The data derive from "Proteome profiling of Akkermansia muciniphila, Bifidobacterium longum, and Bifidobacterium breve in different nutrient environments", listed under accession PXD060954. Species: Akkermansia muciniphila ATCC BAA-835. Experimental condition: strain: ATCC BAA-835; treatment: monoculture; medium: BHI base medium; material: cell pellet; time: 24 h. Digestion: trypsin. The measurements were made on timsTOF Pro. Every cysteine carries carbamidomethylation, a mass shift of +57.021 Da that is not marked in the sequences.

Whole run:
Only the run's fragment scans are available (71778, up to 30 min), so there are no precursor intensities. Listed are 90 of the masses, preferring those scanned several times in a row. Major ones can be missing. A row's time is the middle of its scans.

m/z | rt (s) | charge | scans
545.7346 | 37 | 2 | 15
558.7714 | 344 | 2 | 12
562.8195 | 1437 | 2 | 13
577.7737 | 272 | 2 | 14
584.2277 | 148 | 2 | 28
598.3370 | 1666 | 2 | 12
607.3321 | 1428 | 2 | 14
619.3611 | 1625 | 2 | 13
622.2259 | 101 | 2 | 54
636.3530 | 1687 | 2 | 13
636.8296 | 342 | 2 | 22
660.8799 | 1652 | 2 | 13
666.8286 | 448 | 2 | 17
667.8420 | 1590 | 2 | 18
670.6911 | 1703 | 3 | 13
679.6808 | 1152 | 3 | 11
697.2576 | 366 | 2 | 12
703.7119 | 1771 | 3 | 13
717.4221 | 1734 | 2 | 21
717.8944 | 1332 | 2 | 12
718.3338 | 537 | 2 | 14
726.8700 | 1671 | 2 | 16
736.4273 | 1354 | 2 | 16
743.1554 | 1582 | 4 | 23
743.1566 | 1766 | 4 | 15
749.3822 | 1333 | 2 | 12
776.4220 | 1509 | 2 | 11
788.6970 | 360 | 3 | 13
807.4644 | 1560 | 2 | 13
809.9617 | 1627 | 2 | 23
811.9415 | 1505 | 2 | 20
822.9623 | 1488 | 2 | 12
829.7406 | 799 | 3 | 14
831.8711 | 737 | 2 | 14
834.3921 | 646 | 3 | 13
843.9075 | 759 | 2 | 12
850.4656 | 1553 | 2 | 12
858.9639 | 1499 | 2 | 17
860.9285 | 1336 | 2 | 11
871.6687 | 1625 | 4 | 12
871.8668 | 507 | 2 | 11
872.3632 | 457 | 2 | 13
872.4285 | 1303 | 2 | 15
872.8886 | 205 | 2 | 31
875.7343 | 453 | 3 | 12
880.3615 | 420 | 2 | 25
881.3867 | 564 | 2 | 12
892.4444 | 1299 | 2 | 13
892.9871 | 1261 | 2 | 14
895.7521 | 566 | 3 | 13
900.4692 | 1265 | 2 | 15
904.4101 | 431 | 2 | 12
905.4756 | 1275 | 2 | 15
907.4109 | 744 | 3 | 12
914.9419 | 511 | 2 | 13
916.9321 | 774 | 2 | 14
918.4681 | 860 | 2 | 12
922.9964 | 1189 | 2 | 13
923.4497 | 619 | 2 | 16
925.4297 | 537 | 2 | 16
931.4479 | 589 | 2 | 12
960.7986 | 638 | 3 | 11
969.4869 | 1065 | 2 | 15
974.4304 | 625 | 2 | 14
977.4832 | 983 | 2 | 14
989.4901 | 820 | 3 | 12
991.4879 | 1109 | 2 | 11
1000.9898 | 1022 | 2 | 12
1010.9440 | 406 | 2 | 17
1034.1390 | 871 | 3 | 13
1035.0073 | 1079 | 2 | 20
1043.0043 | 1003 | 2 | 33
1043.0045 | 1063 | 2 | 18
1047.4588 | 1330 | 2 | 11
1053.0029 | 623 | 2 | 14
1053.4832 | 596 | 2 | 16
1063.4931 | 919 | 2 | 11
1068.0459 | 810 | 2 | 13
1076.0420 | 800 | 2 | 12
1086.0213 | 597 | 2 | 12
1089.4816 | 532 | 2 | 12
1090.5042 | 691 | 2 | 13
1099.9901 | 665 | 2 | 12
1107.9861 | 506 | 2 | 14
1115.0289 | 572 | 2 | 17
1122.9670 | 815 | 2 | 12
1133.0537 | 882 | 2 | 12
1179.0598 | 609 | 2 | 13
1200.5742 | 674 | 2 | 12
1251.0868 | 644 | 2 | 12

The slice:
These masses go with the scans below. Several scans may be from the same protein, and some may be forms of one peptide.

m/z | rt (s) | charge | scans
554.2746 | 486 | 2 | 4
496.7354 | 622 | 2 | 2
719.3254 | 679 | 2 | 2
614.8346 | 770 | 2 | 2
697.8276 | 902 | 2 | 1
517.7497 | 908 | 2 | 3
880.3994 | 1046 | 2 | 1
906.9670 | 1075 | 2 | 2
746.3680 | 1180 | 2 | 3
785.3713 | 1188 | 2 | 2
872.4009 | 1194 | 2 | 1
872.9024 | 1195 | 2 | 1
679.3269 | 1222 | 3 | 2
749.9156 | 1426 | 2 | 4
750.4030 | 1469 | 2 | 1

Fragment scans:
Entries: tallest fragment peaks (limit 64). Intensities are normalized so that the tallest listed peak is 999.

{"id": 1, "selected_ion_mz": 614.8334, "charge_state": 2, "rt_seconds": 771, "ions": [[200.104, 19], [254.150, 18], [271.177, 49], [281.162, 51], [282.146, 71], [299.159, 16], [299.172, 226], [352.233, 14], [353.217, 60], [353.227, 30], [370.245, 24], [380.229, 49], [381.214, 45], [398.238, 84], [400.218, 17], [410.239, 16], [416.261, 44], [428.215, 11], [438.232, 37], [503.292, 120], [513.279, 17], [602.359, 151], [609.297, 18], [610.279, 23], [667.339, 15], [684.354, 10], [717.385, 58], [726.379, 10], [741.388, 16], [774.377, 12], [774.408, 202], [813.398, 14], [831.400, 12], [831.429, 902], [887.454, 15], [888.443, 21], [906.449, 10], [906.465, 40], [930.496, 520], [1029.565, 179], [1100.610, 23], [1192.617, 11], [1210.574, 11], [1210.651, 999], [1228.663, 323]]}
Annotated peaks: y4 (416.261); y5 +S (503.292); y6 +V (602.359); y7 +D (717.385); y8 +G (774.408); y9 +G (831.429); y10 +V (930.496); y11 +V (1029.565); y12 +A (1100.610); b2 +QA (200.104); b3 +V (299.172); b4 +V (398.238); b8 (726.379); b9 +S (813.398); b3-H2O (281.162); b3-NH3 (282.146); b4-H2O (380.229); b4-NH3 (381.214); b5-NH3 (438.232); b7-H2O (609.297); b7-NH3 (610.279); a3 (271.177); a4 (370.245); prec (1228.663)
Hits:
  QAVVGGDVSGIAR, high
Source protein: Holliday junction branch migration complex subunit RuvA (ruvA, B2UKW6)

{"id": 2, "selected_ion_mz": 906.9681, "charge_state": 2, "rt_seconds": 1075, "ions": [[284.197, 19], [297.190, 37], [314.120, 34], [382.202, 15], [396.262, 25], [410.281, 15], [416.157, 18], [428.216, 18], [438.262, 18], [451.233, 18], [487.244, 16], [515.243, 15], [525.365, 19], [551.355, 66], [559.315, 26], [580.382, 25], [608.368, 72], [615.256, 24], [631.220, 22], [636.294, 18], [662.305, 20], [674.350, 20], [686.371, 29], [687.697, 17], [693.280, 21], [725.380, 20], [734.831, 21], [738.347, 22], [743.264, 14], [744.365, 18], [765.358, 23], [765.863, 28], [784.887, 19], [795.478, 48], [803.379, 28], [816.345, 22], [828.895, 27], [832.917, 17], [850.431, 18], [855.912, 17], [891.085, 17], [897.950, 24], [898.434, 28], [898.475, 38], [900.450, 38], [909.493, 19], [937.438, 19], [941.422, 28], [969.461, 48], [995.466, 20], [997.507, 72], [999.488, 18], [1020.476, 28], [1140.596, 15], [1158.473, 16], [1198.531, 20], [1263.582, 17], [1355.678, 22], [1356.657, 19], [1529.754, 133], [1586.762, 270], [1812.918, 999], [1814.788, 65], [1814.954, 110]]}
Annotated peaks: y5 (559.315); y6 +D (674.350); y7 +E (803.379); y15 (1529.754); y16 +G (1586.762); y17++ +I (850.431); b3 +LIG (284.197); b6 +PGI (551.355); b7 +G (608.368); y16-H2O++ (784.887); a7 (580.382); prec-H2O++ (897.950)
Hits:
  LIGPGIGSVSEEDAEAIR, fairly high
Source protein: ADP-dependent (S)-NAD(P)H-hydrate dehydratase (nnrD, B2URH2)

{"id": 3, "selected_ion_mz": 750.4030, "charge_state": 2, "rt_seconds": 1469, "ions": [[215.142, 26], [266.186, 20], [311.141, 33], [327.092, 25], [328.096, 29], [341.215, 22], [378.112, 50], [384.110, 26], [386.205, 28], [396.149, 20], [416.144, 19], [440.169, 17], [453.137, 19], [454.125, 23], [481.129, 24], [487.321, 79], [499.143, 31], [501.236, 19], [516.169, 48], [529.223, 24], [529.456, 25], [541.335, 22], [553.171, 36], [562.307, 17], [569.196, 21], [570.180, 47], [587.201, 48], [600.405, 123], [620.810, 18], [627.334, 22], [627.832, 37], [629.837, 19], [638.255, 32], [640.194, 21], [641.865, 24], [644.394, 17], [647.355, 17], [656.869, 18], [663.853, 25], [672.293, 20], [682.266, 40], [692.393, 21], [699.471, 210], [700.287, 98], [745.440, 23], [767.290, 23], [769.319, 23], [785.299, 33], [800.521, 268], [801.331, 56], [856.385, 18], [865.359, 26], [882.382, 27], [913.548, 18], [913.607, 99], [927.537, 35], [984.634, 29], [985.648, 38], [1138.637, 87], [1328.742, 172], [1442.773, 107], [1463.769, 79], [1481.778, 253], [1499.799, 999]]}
Annotated peaks: y4 (487.321); y5 +L (600.405); y6 +V (699.471); y7 +T (800.521); y8 +L (913.607); y9 +A (984.634); y13 (1328.742); y14 +N (1442.773); b6 (516.169); b7 +A (587.201); b8 +L (700.287); b9 +T (801.331); y10-H2O++ (541.335); b4-NH3 (327.092); b5-NH3 (384.110); b6-NH3 (499.143); b7-H2O (569.196); b7-NH3 (570.180); b8-H2O (682.266); b10-H2O (882.382); a8 (672.293); prec (1499.799); internal-LNI (341.215)
Hits:
  GNN(deam)GGDALTVLNILK, fairly high
  GN(deam)NGGDALTVLNILK, very low
Source protein: ADP-dependent (S)-NAD(P)H-hydrate dehydratase (nnrD, B2URH2)

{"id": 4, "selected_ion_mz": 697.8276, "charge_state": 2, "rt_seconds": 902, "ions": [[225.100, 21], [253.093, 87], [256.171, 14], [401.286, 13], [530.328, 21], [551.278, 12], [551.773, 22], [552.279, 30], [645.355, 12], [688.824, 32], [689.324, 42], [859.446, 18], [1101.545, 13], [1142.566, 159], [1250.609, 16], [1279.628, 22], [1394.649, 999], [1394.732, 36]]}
Annotated peaks: y3 +LIR (401.286); y4 +E (530.328); y5 +D (645.355); y7 +DV (859.446); y10 +PDA (1142.566); y11 +H (1279.628); b2 +DH (253.093); a2 (225.100); prec-H2O++ (688.824); prec (1394.649); prec-H2O++ isotope (689.324)
Hits:
  DHPDADVDELIR, high
Source protein: Holliday junction branch migration complex subunit RuvA (ruvA, B2UKW6)

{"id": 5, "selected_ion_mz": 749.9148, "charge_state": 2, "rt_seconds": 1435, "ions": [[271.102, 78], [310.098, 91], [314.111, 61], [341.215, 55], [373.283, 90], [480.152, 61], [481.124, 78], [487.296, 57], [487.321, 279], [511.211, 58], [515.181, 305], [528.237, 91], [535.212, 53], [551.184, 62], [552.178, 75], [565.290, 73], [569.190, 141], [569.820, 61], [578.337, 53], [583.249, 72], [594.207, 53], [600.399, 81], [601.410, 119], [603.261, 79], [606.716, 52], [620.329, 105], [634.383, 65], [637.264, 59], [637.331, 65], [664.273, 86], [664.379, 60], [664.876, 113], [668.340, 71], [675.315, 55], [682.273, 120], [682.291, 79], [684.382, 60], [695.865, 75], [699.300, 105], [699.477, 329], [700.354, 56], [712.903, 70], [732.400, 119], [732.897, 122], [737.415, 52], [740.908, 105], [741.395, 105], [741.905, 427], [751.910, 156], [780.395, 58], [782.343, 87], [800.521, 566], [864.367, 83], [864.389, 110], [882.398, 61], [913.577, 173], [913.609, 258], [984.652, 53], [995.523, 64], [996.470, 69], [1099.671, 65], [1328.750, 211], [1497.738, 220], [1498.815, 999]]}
Compared with scan 3, this peptide measures about 0.98 Da lighter. Shared peaks include scan 3's y4, y5, y6, y7, y8 and y9. Shifted by that mass: that scan's b6 to 515.181, b8 to 699.300.
Annotated peaks: y3 +ILK (373.283); y4 +N (487.321); y5 +L (600.399); y6 +V (699.477); y7 +T (800.521); y8 +L (913.609); y9 +A (984.652); y10 +D (1099.671); y13++ +NGG (664.379); b6 (515.181); b8 +AL (699.300); y14-NH3++ (712.903); b7-NH3 (569.190); b8-NH3 (682.273); b9-H2O (782.343); b10-NH3 (882.398); prec-H2O++ (740.908); prec-NH3++ (741.395); prec (1498.815); internal-LNI (341.215)
Hits:
  GNNGGDALTVLNILK, high
Source protein: ADP-dependent (S)-NAD(P)H-hydrate dehydratase (nnrD, B2URH2)

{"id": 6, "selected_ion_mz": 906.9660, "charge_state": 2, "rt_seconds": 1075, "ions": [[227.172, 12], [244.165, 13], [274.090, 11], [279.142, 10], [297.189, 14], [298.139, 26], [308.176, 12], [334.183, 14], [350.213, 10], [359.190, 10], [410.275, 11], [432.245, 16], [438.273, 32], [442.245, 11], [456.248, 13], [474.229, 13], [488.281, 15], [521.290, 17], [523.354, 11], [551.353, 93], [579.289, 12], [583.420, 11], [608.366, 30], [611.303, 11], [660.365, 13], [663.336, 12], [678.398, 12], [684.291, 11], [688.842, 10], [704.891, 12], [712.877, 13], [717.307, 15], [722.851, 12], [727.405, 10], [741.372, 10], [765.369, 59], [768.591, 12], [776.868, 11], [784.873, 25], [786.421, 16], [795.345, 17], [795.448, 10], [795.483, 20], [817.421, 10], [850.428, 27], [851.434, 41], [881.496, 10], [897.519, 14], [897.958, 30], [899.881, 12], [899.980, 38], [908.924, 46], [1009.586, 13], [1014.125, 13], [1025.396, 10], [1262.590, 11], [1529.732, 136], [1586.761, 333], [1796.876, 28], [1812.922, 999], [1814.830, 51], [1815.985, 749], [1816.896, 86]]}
The same precursor as scan 2 and at about the same time. Recurring here: scan 2's b6, b7, y15, y16 and y17++.
Annotated peaks: y4 (488.281); y12 (1262.590); y15 +PGI (1529.732); y15++ (765.369); y16 +G (1586.761); y17++ +I (850.428); b2 +LI (227.172); b5 +GPG (438.273); b6 +I (551.353); b7 +G (608.366); b10 +SVS (881.496); y16-H2O++ (784.873); a5 (410.275); prec-H2O++ (897.958); prec (1812.922)
Hits:
  LIGPGIGSVSEEDAEAIR, fairly high
Source protein: ADP-dependent (S)-NAD(P)H-hydrate dehydratase (nnrD, B2URH2)

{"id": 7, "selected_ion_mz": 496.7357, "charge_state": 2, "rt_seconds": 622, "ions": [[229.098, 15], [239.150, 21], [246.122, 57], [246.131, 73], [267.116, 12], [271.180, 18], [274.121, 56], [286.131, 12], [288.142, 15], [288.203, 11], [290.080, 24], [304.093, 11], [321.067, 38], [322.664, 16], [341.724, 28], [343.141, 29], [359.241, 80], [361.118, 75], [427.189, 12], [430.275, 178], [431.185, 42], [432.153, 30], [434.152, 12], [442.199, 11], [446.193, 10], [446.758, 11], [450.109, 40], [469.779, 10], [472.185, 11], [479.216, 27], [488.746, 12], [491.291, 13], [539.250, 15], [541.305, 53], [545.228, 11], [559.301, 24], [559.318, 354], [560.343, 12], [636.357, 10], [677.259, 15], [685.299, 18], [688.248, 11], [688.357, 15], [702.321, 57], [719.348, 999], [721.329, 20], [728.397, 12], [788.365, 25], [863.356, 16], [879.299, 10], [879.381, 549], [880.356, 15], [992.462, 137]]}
Annotated peaks: y2 +LR (288.203); y3 +A (359.241); y4 +A (430.275); y5 +E (559.318); y6 +C (719.348); y7 +C (879.381); b2 +LC (274.121); b3 +C (434.152); y2-NH3 (271.180); y5-H2O (541.305); y6-NH3 (702.321); y7-H2O++ (431.185); prec (992.462); internal-CE (290.080); internal-CC (321.067); internal-CEA (361.118); internal-CEAA (432.153); internal-CCE (450.109)
Hits:
  LCCEAALR, high
Source protein: ADP-dependent (S)-NAD(P)H-hydrate dehydratase (nnrD, B2URH2)

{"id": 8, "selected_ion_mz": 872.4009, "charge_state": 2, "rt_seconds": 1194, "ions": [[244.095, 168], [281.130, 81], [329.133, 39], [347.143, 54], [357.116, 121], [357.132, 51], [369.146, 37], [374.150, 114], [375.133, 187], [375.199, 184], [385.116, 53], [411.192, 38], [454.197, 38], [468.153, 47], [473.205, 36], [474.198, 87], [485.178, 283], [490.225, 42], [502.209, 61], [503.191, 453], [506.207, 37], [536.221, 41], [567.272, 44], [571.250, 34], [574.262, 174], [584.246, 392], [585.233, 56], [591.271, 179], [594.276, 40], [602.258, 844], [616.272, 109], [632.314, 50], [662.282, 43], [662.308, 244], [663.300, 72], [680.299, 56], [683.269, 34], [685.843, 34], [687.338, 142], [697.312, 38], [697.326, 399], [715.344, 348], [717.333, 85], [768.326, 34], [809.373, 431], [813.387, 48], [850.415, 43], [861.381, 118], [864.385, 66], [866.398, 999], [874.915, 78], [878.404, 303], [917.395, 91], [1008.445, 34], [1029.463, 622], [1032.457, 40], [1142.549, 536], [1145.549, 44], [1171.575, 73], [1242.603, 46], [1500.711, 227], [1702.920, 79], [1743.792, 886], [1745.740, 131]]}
Annotated peaks: y3 +AER (375.199); y4 +D (490.225); y5 +T (591.271); y6 +A (662.308); y7 +F (809.373); y8 +G (866.398); y9 +Y (1029.463); y10 +L (1142.549); y13 +MQV (1500.711); b2 +EN (244.095); b3 +M (375.133); b4 +Q (503.191); b5 +V (602.258); b6 +L (715.344); b7 +Y (878.404); b4-H2O (485.178); b5-H2O (584.246); b5-NH3 (585.233); b6-H2O (697.326); b7-NH3 (861.381); a5 (574.262); a7 (850.415); prec (1743.792); internal-NMQ (374.150)
Hits:
  ENMQVLYGFATDAER, high
Source protein: Holliday junction branch migration complex subunit RuvA (ruvA, B2UKW6)

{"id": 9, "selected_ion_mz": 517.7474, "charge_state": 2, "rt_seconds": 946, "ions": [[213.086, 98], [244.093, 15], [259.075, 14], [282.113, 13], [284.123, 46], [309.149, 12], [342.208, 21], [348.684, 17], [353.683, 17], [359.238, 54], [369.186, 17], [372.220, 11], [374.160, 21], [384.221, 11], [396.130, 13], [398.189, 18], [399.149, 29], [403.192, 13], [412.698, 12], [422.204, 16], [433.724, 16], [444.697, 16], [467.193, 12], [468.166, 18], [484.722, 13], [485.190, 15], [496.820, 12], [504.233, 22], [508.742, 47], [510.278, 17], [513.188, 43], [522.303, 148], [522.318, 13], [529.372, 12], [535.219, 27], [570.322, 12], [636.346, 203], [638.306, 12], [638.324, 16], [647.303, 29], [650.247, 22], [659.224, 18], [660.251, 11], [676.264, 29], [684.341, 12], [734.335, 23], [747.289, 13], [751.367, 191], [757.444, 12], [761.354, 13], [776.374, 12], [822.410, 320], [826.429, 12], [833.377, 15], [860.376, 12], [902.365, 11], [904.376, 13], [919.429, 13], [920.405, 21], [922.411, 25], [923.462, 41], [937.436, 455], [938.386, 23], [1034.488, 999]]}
Annotated peaks: y3 +AIR (359.238); y4 +Y (522.303); y5 +N (636.346); y6 +D (751.367); y7 +A (822.410); y8 +D (937.436); b2 +PD (213.086); b3 +A (284.123); b4 +D (399.149); b5 +N (513.188); b7 +YA (747.289); b8 +I (860.376); y3-NH3 (342.208); y7-NH3++ (403.192); y8-H2O (919.429); y8-NH3 (920.405); b6-NH3 (659.224); prec-H2O++ (508.742); prec (1034.488)
Hits:
  PDADNYAIR, high
Source protein: ADP-dependent (S)-NAD(P)H-hydrate dehydratase (nnrD, B2URH2)

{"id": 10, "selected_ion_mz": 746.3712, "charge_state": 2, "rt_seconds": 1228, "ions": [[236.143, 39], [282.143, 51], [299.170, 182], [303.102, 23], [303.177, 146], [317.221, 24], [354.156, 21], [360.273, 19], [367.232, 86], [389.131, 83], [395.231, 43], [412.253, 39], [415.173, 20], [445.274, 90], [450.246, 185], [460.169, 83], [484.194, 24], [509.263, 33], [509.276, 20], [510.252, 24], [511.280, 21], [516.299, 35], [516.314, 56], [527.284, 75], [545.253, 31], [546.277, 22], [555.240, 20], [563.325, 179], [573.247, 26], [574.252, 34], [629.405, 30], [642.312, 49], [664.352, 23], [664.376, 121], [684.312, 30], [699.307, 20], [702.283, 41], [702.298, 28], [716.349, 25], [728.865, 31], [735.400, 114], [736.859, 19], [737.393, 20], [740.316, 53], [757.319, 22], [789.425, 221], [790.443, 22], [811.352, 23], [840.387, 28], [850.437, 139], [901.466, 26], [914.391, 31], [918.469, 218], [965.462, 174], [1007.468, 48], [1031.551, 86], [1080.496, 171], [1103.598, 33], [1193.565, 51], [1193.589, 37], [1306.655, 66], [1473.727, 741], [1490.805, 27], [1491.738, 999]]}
Annotated peaks: y3 +AGR (303.177); y4 +F (450.246); y5 +L (563.325); y6 +T (664.376); y8 +DA (850.437); y9 +D (965.462); y10 +D (1080.496); y11 +L (1193.589); y12 +L (1306.655); b3 +QGL (299.170); b4 +L (412.253); b5 +D (527.284); b6 +D (642.312); b3-NH3 (282.143); b4-NH3 (395.231); b5-H2O (509.276); b5-NH3 (510.252); b7-NH3 (740.316); b8-NH3 (811.352); prec (1491.738)
Hits:
  QGLLDDDATLFAGR, high
Source protein: ADP-dependent (S)-NAD(P)H-hydrate dehydratase (nnrD, B2URH2)
Likely also present: SADDALECIAQAVK (2+), giving b4 (389.131); y4 (445.274); b5 (460.169); y5 (516.314); b6 (573.247); y7 (789.425); y8 (918.469); y9 (1031.551)

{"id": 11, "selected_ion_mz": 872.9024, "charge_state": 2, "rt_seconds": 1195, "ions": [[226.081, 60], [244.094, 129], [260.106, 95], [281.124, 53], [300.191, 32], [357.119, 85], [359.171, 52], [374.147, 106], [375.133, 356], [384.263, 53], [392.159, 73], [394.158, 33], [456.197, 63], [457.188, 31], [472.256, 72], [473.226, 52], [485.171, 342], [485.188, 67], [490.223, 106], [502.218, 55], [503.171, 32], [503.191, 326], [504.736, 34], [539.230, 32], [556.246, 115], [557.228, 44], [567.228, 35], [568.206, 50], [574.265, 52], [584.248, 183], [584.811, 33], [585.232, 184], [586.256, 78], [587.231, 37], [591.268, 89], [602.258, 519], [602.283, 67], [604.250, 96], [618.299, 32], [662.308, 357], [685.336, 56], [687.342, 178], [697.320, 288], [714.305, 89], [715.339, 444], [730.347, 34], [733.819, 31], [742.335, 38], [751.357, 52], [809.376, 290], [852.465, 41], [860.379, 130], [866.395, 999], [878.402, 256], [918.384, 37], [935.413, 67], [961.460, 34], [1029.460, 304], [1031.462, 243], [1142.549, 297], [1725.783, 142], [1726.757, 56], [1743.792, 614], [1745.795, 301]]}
Annotated peaks: y4 (490.223); y5 +T (591.268); y6 +A (662.308); y7 +F (809.376); y8 +G (866.395); y9 +Y (1029.460); y10 +L (1142.549); y12++ +QV (685.336); b2 +EN (244.094); b3 +M (375.133); b4 +Q (503.191); b5 +V (602.258); b6 +L (715.339); b7 +Y (878.402); b8 +G (935.413); y13-NH3++ (742.335); b2-H2O (226.081); b3-H2O (357.119); b5-H2O (584.248); b5-NH3 (585.232); b6-H2O (697.320); a5 (574.265); a6 (687.342); prec (1743.792); internal-MQ (260.106); internal-MQV (359.171); internal-NMQ (374.147); internal-MQVL (472.256)
Hits:
  ENMQVLYGFATDAER as its M+1 isotope, high
Source protein: Holliday junction branch migration complex subunit RuvA (ruvA, B2UKW6)

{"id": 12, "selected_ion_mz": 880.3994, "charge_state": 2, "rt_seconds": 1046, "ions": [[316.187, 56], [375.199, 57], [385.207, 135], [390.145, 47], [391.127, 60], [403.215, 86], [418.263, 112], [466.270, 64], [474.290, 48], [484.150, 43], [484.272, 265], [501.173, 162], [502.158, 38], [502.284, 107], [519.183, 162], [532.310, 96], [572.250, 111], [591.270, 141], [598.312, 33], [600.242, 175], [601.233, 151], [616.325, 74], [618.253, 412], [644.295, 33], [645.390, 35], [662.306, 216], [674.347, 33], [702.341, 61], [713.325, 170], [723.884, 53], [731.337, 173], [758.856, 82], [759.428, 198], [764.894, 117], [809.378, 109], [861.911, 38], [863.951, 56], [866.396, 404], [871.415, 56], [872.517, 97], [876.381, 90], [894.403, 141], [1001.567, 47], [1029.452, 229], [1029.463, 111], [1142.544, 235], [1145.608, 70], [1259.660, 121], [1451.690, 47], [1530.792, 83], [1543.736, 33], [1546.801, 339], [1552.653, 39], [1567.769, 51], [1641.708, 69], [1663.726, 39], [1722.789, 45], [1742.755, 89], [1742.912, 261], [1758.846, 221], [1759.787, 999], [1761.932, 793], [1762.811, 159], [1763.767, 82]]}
Relative to scan 8, the neutral mass is about 16.00 Da heavier. Recurring here: that scan's y3, y5, y6, y7, y8, y9 and y10. Shifted by that mass: scan 8's b3 to 391.127, b4 to 519.183, b5 to 618.253, b6 to 731.337, b7 to 894.403.
Annotated peaks: y3 +AER (375.199); y5 +TD (591.270); y6 +A (662.306); y7 +F (809.378); y8 +G (866.396); y9 +Y (1029.463); y10 +L (1142.544); y13++ +M(ox)QV (758.856); b3 +ENM(ox) (391.127); b4 +Q (519.183); b5 +V (618.253); b6 +L (731.337); b7 +Y (894.403); y6-H2O (644.295); b4-H2O (501.173); b4-NH3 (502.158); b5-H2O (600.242); b5-NH3 (601.233); b6-H2O (713.325); b7-H2O (876.381); prec (1759.787); internal-NM(ox)Q (390.145)
Hits:
  ENM(ox)QVLYGFATDAER, high
Source protein: Holliday junction branch migration complex subunit RuvA (ruvA, B2UKW6)
Likely also present: TITSVNGSELNLNTGLK (2+), giving b3 (316.187); b4 (403.215); y4 (418.263); b5 (502.284); y5 (532.310); b6 (616.325); y6 (645.390); y8 (872.517); y11 (1145.608); y12 (1259.660); y15 (1546.801)

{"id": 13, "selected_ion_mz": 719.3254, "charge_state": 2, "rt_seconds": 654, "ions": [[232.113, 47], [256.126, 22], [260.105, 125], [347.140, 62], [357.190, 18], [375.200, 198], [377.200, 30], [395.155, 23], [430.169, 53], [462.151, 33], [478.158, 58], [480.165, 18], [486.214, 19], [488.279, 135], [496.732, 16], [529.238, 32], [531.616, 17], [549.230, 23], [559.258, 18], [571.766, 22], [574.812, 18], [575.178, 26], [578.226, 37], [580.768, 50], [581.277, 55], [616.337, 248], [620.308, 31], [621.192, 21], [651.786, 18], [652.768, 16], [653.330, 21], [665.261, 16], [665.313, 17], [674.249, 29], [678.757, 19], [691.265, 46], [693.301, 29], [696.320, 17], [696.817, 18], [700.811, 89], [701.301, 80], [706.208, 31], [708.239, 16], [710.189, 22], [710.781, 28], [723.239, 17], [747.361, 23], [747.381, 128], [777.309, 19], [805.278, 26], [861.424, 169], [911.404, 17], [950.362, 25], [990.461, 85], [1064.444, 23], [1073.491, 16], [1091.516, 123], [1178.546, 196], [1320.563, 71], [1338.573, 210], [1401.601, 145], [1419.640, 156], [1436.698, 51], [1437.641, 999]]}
Annotated peaks: y3 +AER (375.200); y4 +I (488.279); y5 +Q (616.337); y6 +M (747.381); y7 +N (861.424); y8 +E (990.461); y9 +T (1091.516); y10 +S (1178.546); y11 +C (1338.573); b2 +VC (260.105); b3 +S (347.140); b6 +TEN (691.265); b8 +MQ (950.362); y3-H2O (357.190); y9-H2O (1073.491); y10-H2O++ (580.768); y11-H2O (1320.563); b4-H2O (430.169); b6-NH3 (674.249); b7-NH3 (805.278); a2 (232.113); prec (1437.641); internal-CSTE (478.158)
Hits:
  VCSTENMQIAER, high
Source protein: ADP-dependent (S)-NAD(P)H-hydrate dehydratase (nnrD, B2URH2)

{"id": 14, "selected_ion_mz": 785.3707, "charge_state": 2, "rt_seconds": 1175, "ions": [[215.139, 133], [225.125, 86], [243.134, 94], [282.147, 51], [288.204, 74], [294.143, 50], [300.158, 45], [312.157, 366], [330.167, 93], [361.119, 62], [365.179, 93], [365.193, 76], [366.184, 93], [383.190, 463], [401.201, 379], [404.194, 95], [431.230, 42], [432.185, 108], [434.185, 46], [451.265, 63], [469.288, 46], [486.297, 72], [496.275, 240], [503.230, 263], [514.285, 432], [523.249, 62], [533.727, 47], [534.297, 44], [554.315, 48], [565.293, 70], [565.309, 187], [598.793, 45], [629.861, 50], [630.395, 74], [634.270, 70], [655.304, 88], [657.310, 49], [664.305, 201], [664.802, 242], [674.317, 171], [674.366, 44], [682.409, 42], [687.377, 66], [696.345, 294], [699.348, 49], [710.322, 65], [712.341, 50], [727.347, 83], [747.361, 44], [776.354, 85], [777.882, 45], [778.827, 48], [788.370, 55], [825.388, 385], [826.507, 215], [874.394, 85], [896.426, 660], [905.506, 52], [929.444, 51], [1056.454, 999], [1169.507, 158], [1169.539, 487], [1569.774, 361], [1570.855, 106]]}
Annotated peaks: y2 +IR (288.204); y3 +Y (451.265); y4 +N (565.309); y5 +M (696.345); y6 +E (825.388); y7 +A (896.426); y8 +C (1056.454); y9 +L (1169.539); y11++ +SA (664.305); b2 +EI (243.134); b3 +S (330.167); b4 +A (401.201); b5 +L (514.285); b6 +C (674.317); b8 +AE (874.394); y6-H2O++ (404.194); y11-H2O++ (655.304); y12-NH3++ (712.341); b2-H2O (225.125); b3-H2O (312.157); b4-H2O (383.190); b5-H2O (496.275); b7-H2O (727.347); a2 (215.139); prec-H2O++ (776.354); internal-CAE (361.119); y11++ isotope (664.802)
Hits:
  EISALCAEMNYIR, medium
  EISALCAEMNYLR, very low
Source protein: ADP-dependent (S)-NAD(P)H-hydrate dehydratase (nnrD, B2URH2)

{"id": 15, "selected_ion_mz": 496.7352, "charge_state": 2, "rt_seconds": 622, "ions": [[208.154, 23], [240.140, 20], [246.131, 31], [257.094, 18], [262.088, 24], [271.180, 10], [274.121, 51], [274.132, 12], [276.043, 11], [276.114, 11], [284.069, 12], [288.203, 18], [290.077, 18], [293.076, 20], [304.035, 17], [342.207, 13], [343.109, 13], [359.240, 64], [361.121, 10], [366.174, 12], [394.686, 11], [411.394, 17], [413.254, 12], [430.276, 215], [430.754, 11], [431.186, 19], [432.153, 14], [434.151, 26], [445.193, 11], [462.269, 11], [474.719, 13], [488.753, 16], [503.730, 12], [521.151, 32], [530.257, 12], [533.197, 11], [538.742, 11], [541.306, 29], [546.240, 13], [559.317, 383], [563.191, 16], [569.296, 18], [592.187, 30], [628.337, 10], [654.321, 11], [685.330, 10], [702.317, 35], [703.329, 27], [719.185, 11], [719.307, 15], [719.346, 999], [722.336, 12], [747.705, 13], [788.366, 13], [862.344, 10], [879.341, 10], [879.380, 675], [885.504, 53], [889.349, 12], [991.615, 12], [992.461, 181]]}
The same precursor as scan 7 and at about the same time. Shared peaks include scan 7's b2, b3, y2, y3, y4, y5, y6 and y7.
Annotated peaks: y2 +LR (288.203); y3 +A (359.240); y4 +A (430.276); y5 +E (559.317); y6 +C (719.346); y7 +C (879.380); b2 +LC (274.121); b3 +C (434.151); b4 +E (563.191); y2-NH3 (271.180); y4-NH3 (413.254); y5-H2O (541.306); y6-NH3 (702.317); y7-NH3 (862.344); y7-H2O++ (431.186); a2 (246.131); prec (992.461); internal-CEAA (432.153)
Hits:
  LCCEAALR, high
Source protein: ADP-dependent (S)-NAD(P)H-hydrate dehydratase (nnrD, B2URH2)

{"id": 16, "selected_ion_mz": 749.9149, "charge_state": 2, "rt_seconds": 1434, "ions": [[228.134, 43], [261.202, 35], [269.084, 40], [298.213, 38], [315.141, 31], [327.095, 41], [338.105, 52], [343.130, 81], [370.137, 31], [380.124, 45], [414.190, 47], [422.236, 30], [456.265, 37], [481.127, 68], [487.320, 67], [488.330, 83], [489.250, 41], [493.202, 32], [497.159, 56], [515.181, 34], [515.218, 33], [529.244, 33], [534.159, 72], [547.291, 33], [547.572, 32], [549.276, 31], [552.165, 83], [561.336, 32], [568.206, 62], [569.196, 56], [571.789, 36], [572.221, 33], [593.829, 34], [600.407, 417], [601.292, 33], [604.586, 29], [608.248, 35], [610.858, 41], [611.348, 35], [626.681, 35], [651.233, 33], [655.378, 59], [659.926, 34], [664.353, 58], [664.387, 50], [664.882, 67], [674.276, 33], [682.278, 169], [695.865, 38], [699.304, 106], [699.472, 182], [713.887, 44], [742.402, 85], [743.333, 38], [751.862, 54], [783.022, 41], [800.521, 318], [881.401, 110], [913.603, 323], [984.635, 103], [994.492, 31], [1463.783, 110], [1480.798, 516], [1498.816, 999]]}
Same precursor as scan 5 and at about the same time. Shared peaks include that scan's b8, y4, y5, y6, y7, y8, y9 and y13++.
Annotated peaks: y4 (487.320); y5 +L (600.407); y6 +V (699.472); y7 +T (800.521); y8 +L (913.603); y9 +A (984.635); y13++ (664.387); b4 (343.130); b6 +GD (515.181); b8 +AL (699.304); y13-H2O++ (655.378); b3-NH3 (269.084); b7-H2O (568.206); b7-NH3 (569.196); b8-NH3 (682.278); b10-H2O (881.401); b11-H2O (994.492); a4 (315.141); prec (1498.816)
Hits:
  GNNGGDALTVLNILK, high
Source protein: ADP-dependent (S)-NAD(P)H-hydrate dehydratase (nnrD, B2URH2)

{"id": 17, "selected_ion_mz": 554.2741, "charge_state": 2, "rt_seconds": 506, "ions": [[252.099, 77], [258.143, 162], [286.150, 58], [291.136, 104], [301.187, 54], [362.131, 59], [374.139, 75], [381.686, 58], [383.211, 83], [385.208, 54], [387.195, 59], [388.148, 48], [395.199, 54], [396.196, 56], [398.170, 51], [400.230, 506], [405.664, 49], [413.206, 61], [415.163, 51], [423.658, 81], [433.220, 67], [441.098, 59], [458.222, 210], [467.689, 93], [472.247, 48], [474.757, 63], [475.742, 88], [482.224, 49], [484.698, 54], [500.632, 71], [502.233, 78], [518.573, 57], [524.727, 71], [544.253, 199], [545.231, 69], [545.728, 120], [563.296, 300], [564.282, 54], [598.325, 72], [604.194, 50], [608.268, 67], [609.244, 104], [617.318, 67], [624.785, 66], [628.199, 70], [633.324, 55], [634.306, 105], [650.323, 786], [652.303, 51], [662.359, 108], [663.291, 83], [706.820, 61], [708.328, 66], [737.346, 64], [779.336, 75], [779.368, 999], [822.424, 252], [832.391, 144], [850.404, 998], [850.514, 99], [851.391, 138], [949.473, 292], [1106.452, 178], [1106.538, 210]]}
Annotated peaks: y3 +PQR (400.230); y4 +Y (563.296); y5 +S (650.323); y6 +E (779.368); y7 +A (850.404); y8 +V (949.473); b3 +GTV (258.143); b5 +AE (458.222); b7 +SY (708.328); y2-NH3 (286.150); y3-NH3 (383.211); y7-H2O (832.391)
Hits:
  GTVAESYPQR, high
Source protein: Holliday junction branch migration complex subunit RuvA (ruvA, B2UKW6)

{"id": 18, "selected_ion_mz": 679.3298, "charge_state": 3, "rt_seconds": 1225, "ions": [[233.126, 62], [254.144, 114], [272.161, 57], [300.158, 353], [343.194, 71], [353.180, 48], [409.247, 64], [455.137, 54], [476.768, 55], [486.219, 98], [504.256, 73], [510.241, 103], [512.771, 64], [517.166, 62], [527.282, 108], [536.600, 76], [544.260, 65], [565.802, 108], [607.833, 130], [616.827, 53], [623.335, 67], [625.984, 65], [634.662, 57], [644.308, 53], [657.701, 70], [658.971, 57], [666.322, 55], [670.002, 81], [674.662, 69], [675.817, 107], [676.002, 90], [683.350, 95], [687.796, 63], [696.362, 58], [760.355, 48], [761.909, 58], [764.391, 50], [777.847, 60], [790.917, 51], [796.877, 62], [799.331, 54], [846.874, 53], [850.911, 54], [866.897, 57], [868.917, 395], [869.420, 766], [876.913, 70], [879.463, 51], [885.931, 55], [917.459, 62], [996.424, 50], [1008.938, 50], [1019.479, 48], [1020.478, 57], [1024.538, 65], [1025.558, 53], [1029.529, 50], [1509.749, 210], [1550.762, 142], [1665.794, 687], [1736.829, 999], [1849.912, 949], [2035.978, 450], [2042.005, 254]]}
Annotated peaks: y3 +VYK (409.247); y10++ (565.802); y13 +CFL (1550.762); y14 +D (1665.794); y15 +A (1736.829); y15++ (868.917); y16 +I (1849.912); b3 +ADI (300.158); b5 +AD (486.219); b4-H2O (353.180); a3 (272.161); prec (2035.978); y15++ isotope (869.420)
Hits:
  ADIADCFLAEHEAALVYK, fairly high
Source protein: ADP-dependent (S)-NAD(P)H-hydrate dehydratase (nnrD, B2URH2)

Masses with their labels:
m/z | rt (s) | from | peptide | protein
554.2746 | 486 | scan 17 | GTVAESYPQR | ruvA
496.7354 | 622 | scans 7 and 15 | LCCEAALR | nnrD
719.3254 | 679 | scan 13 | VCSTENMQIAER | nnrD
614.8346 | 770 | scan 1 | QAVVGGDVSGIAR | ruvA
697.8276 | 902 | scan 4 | DHPDADVDELIR | ruvA
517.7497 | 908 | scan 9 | PDADNYAIR | nnrD
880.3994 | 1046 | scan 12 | ENM(ox)QVLYGFATDAER | ruvA
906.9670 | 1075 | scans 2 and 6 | LIGPGIGSVSEEDAEAIR | nnrD
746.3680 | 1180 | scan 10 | QGLLDDDATLFAGR | nnrD
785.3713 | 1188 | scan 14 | EISALCAEMNYIR (I or L uncertain) | nnrD
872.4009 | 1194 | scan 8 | ENMQVLYGFATDAER | ruvA
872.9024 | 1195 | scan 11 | ENMQVLYGFATDAER as its M+1 isotope | ruvA
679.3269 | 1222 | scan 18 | ADIADCFLAEHEAALVYK | nnrD
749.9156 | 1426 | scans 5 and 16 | GNNGGDALTVLNILK | nnrD
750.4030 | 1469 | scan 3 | GNN(deam)GGDALTVLNILK (site uncertain) | nnrD

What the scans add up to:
- Scans 1, 4, 8, 11, 12 and 17: 4 peptides of Holliday junction branch migration complex subunit RuvA (ruvA, B2UKW6). These scans cover residues 30-39, 79-93, 125-137 and 202-213 of its 220 residues.
- Scans 2, 3, 5, 6, 7, 9, 10, 13, 14, 15, 16 and 18: 8 peptides of ADP-dependent (S)-NAD(P)H-hydrate dehydratase (nnrD, B2URH2). These scans cover residues 3-14, 55-69, 134-146, 188-201, 260-267, 313-330 and 374-400 of its 496 residues.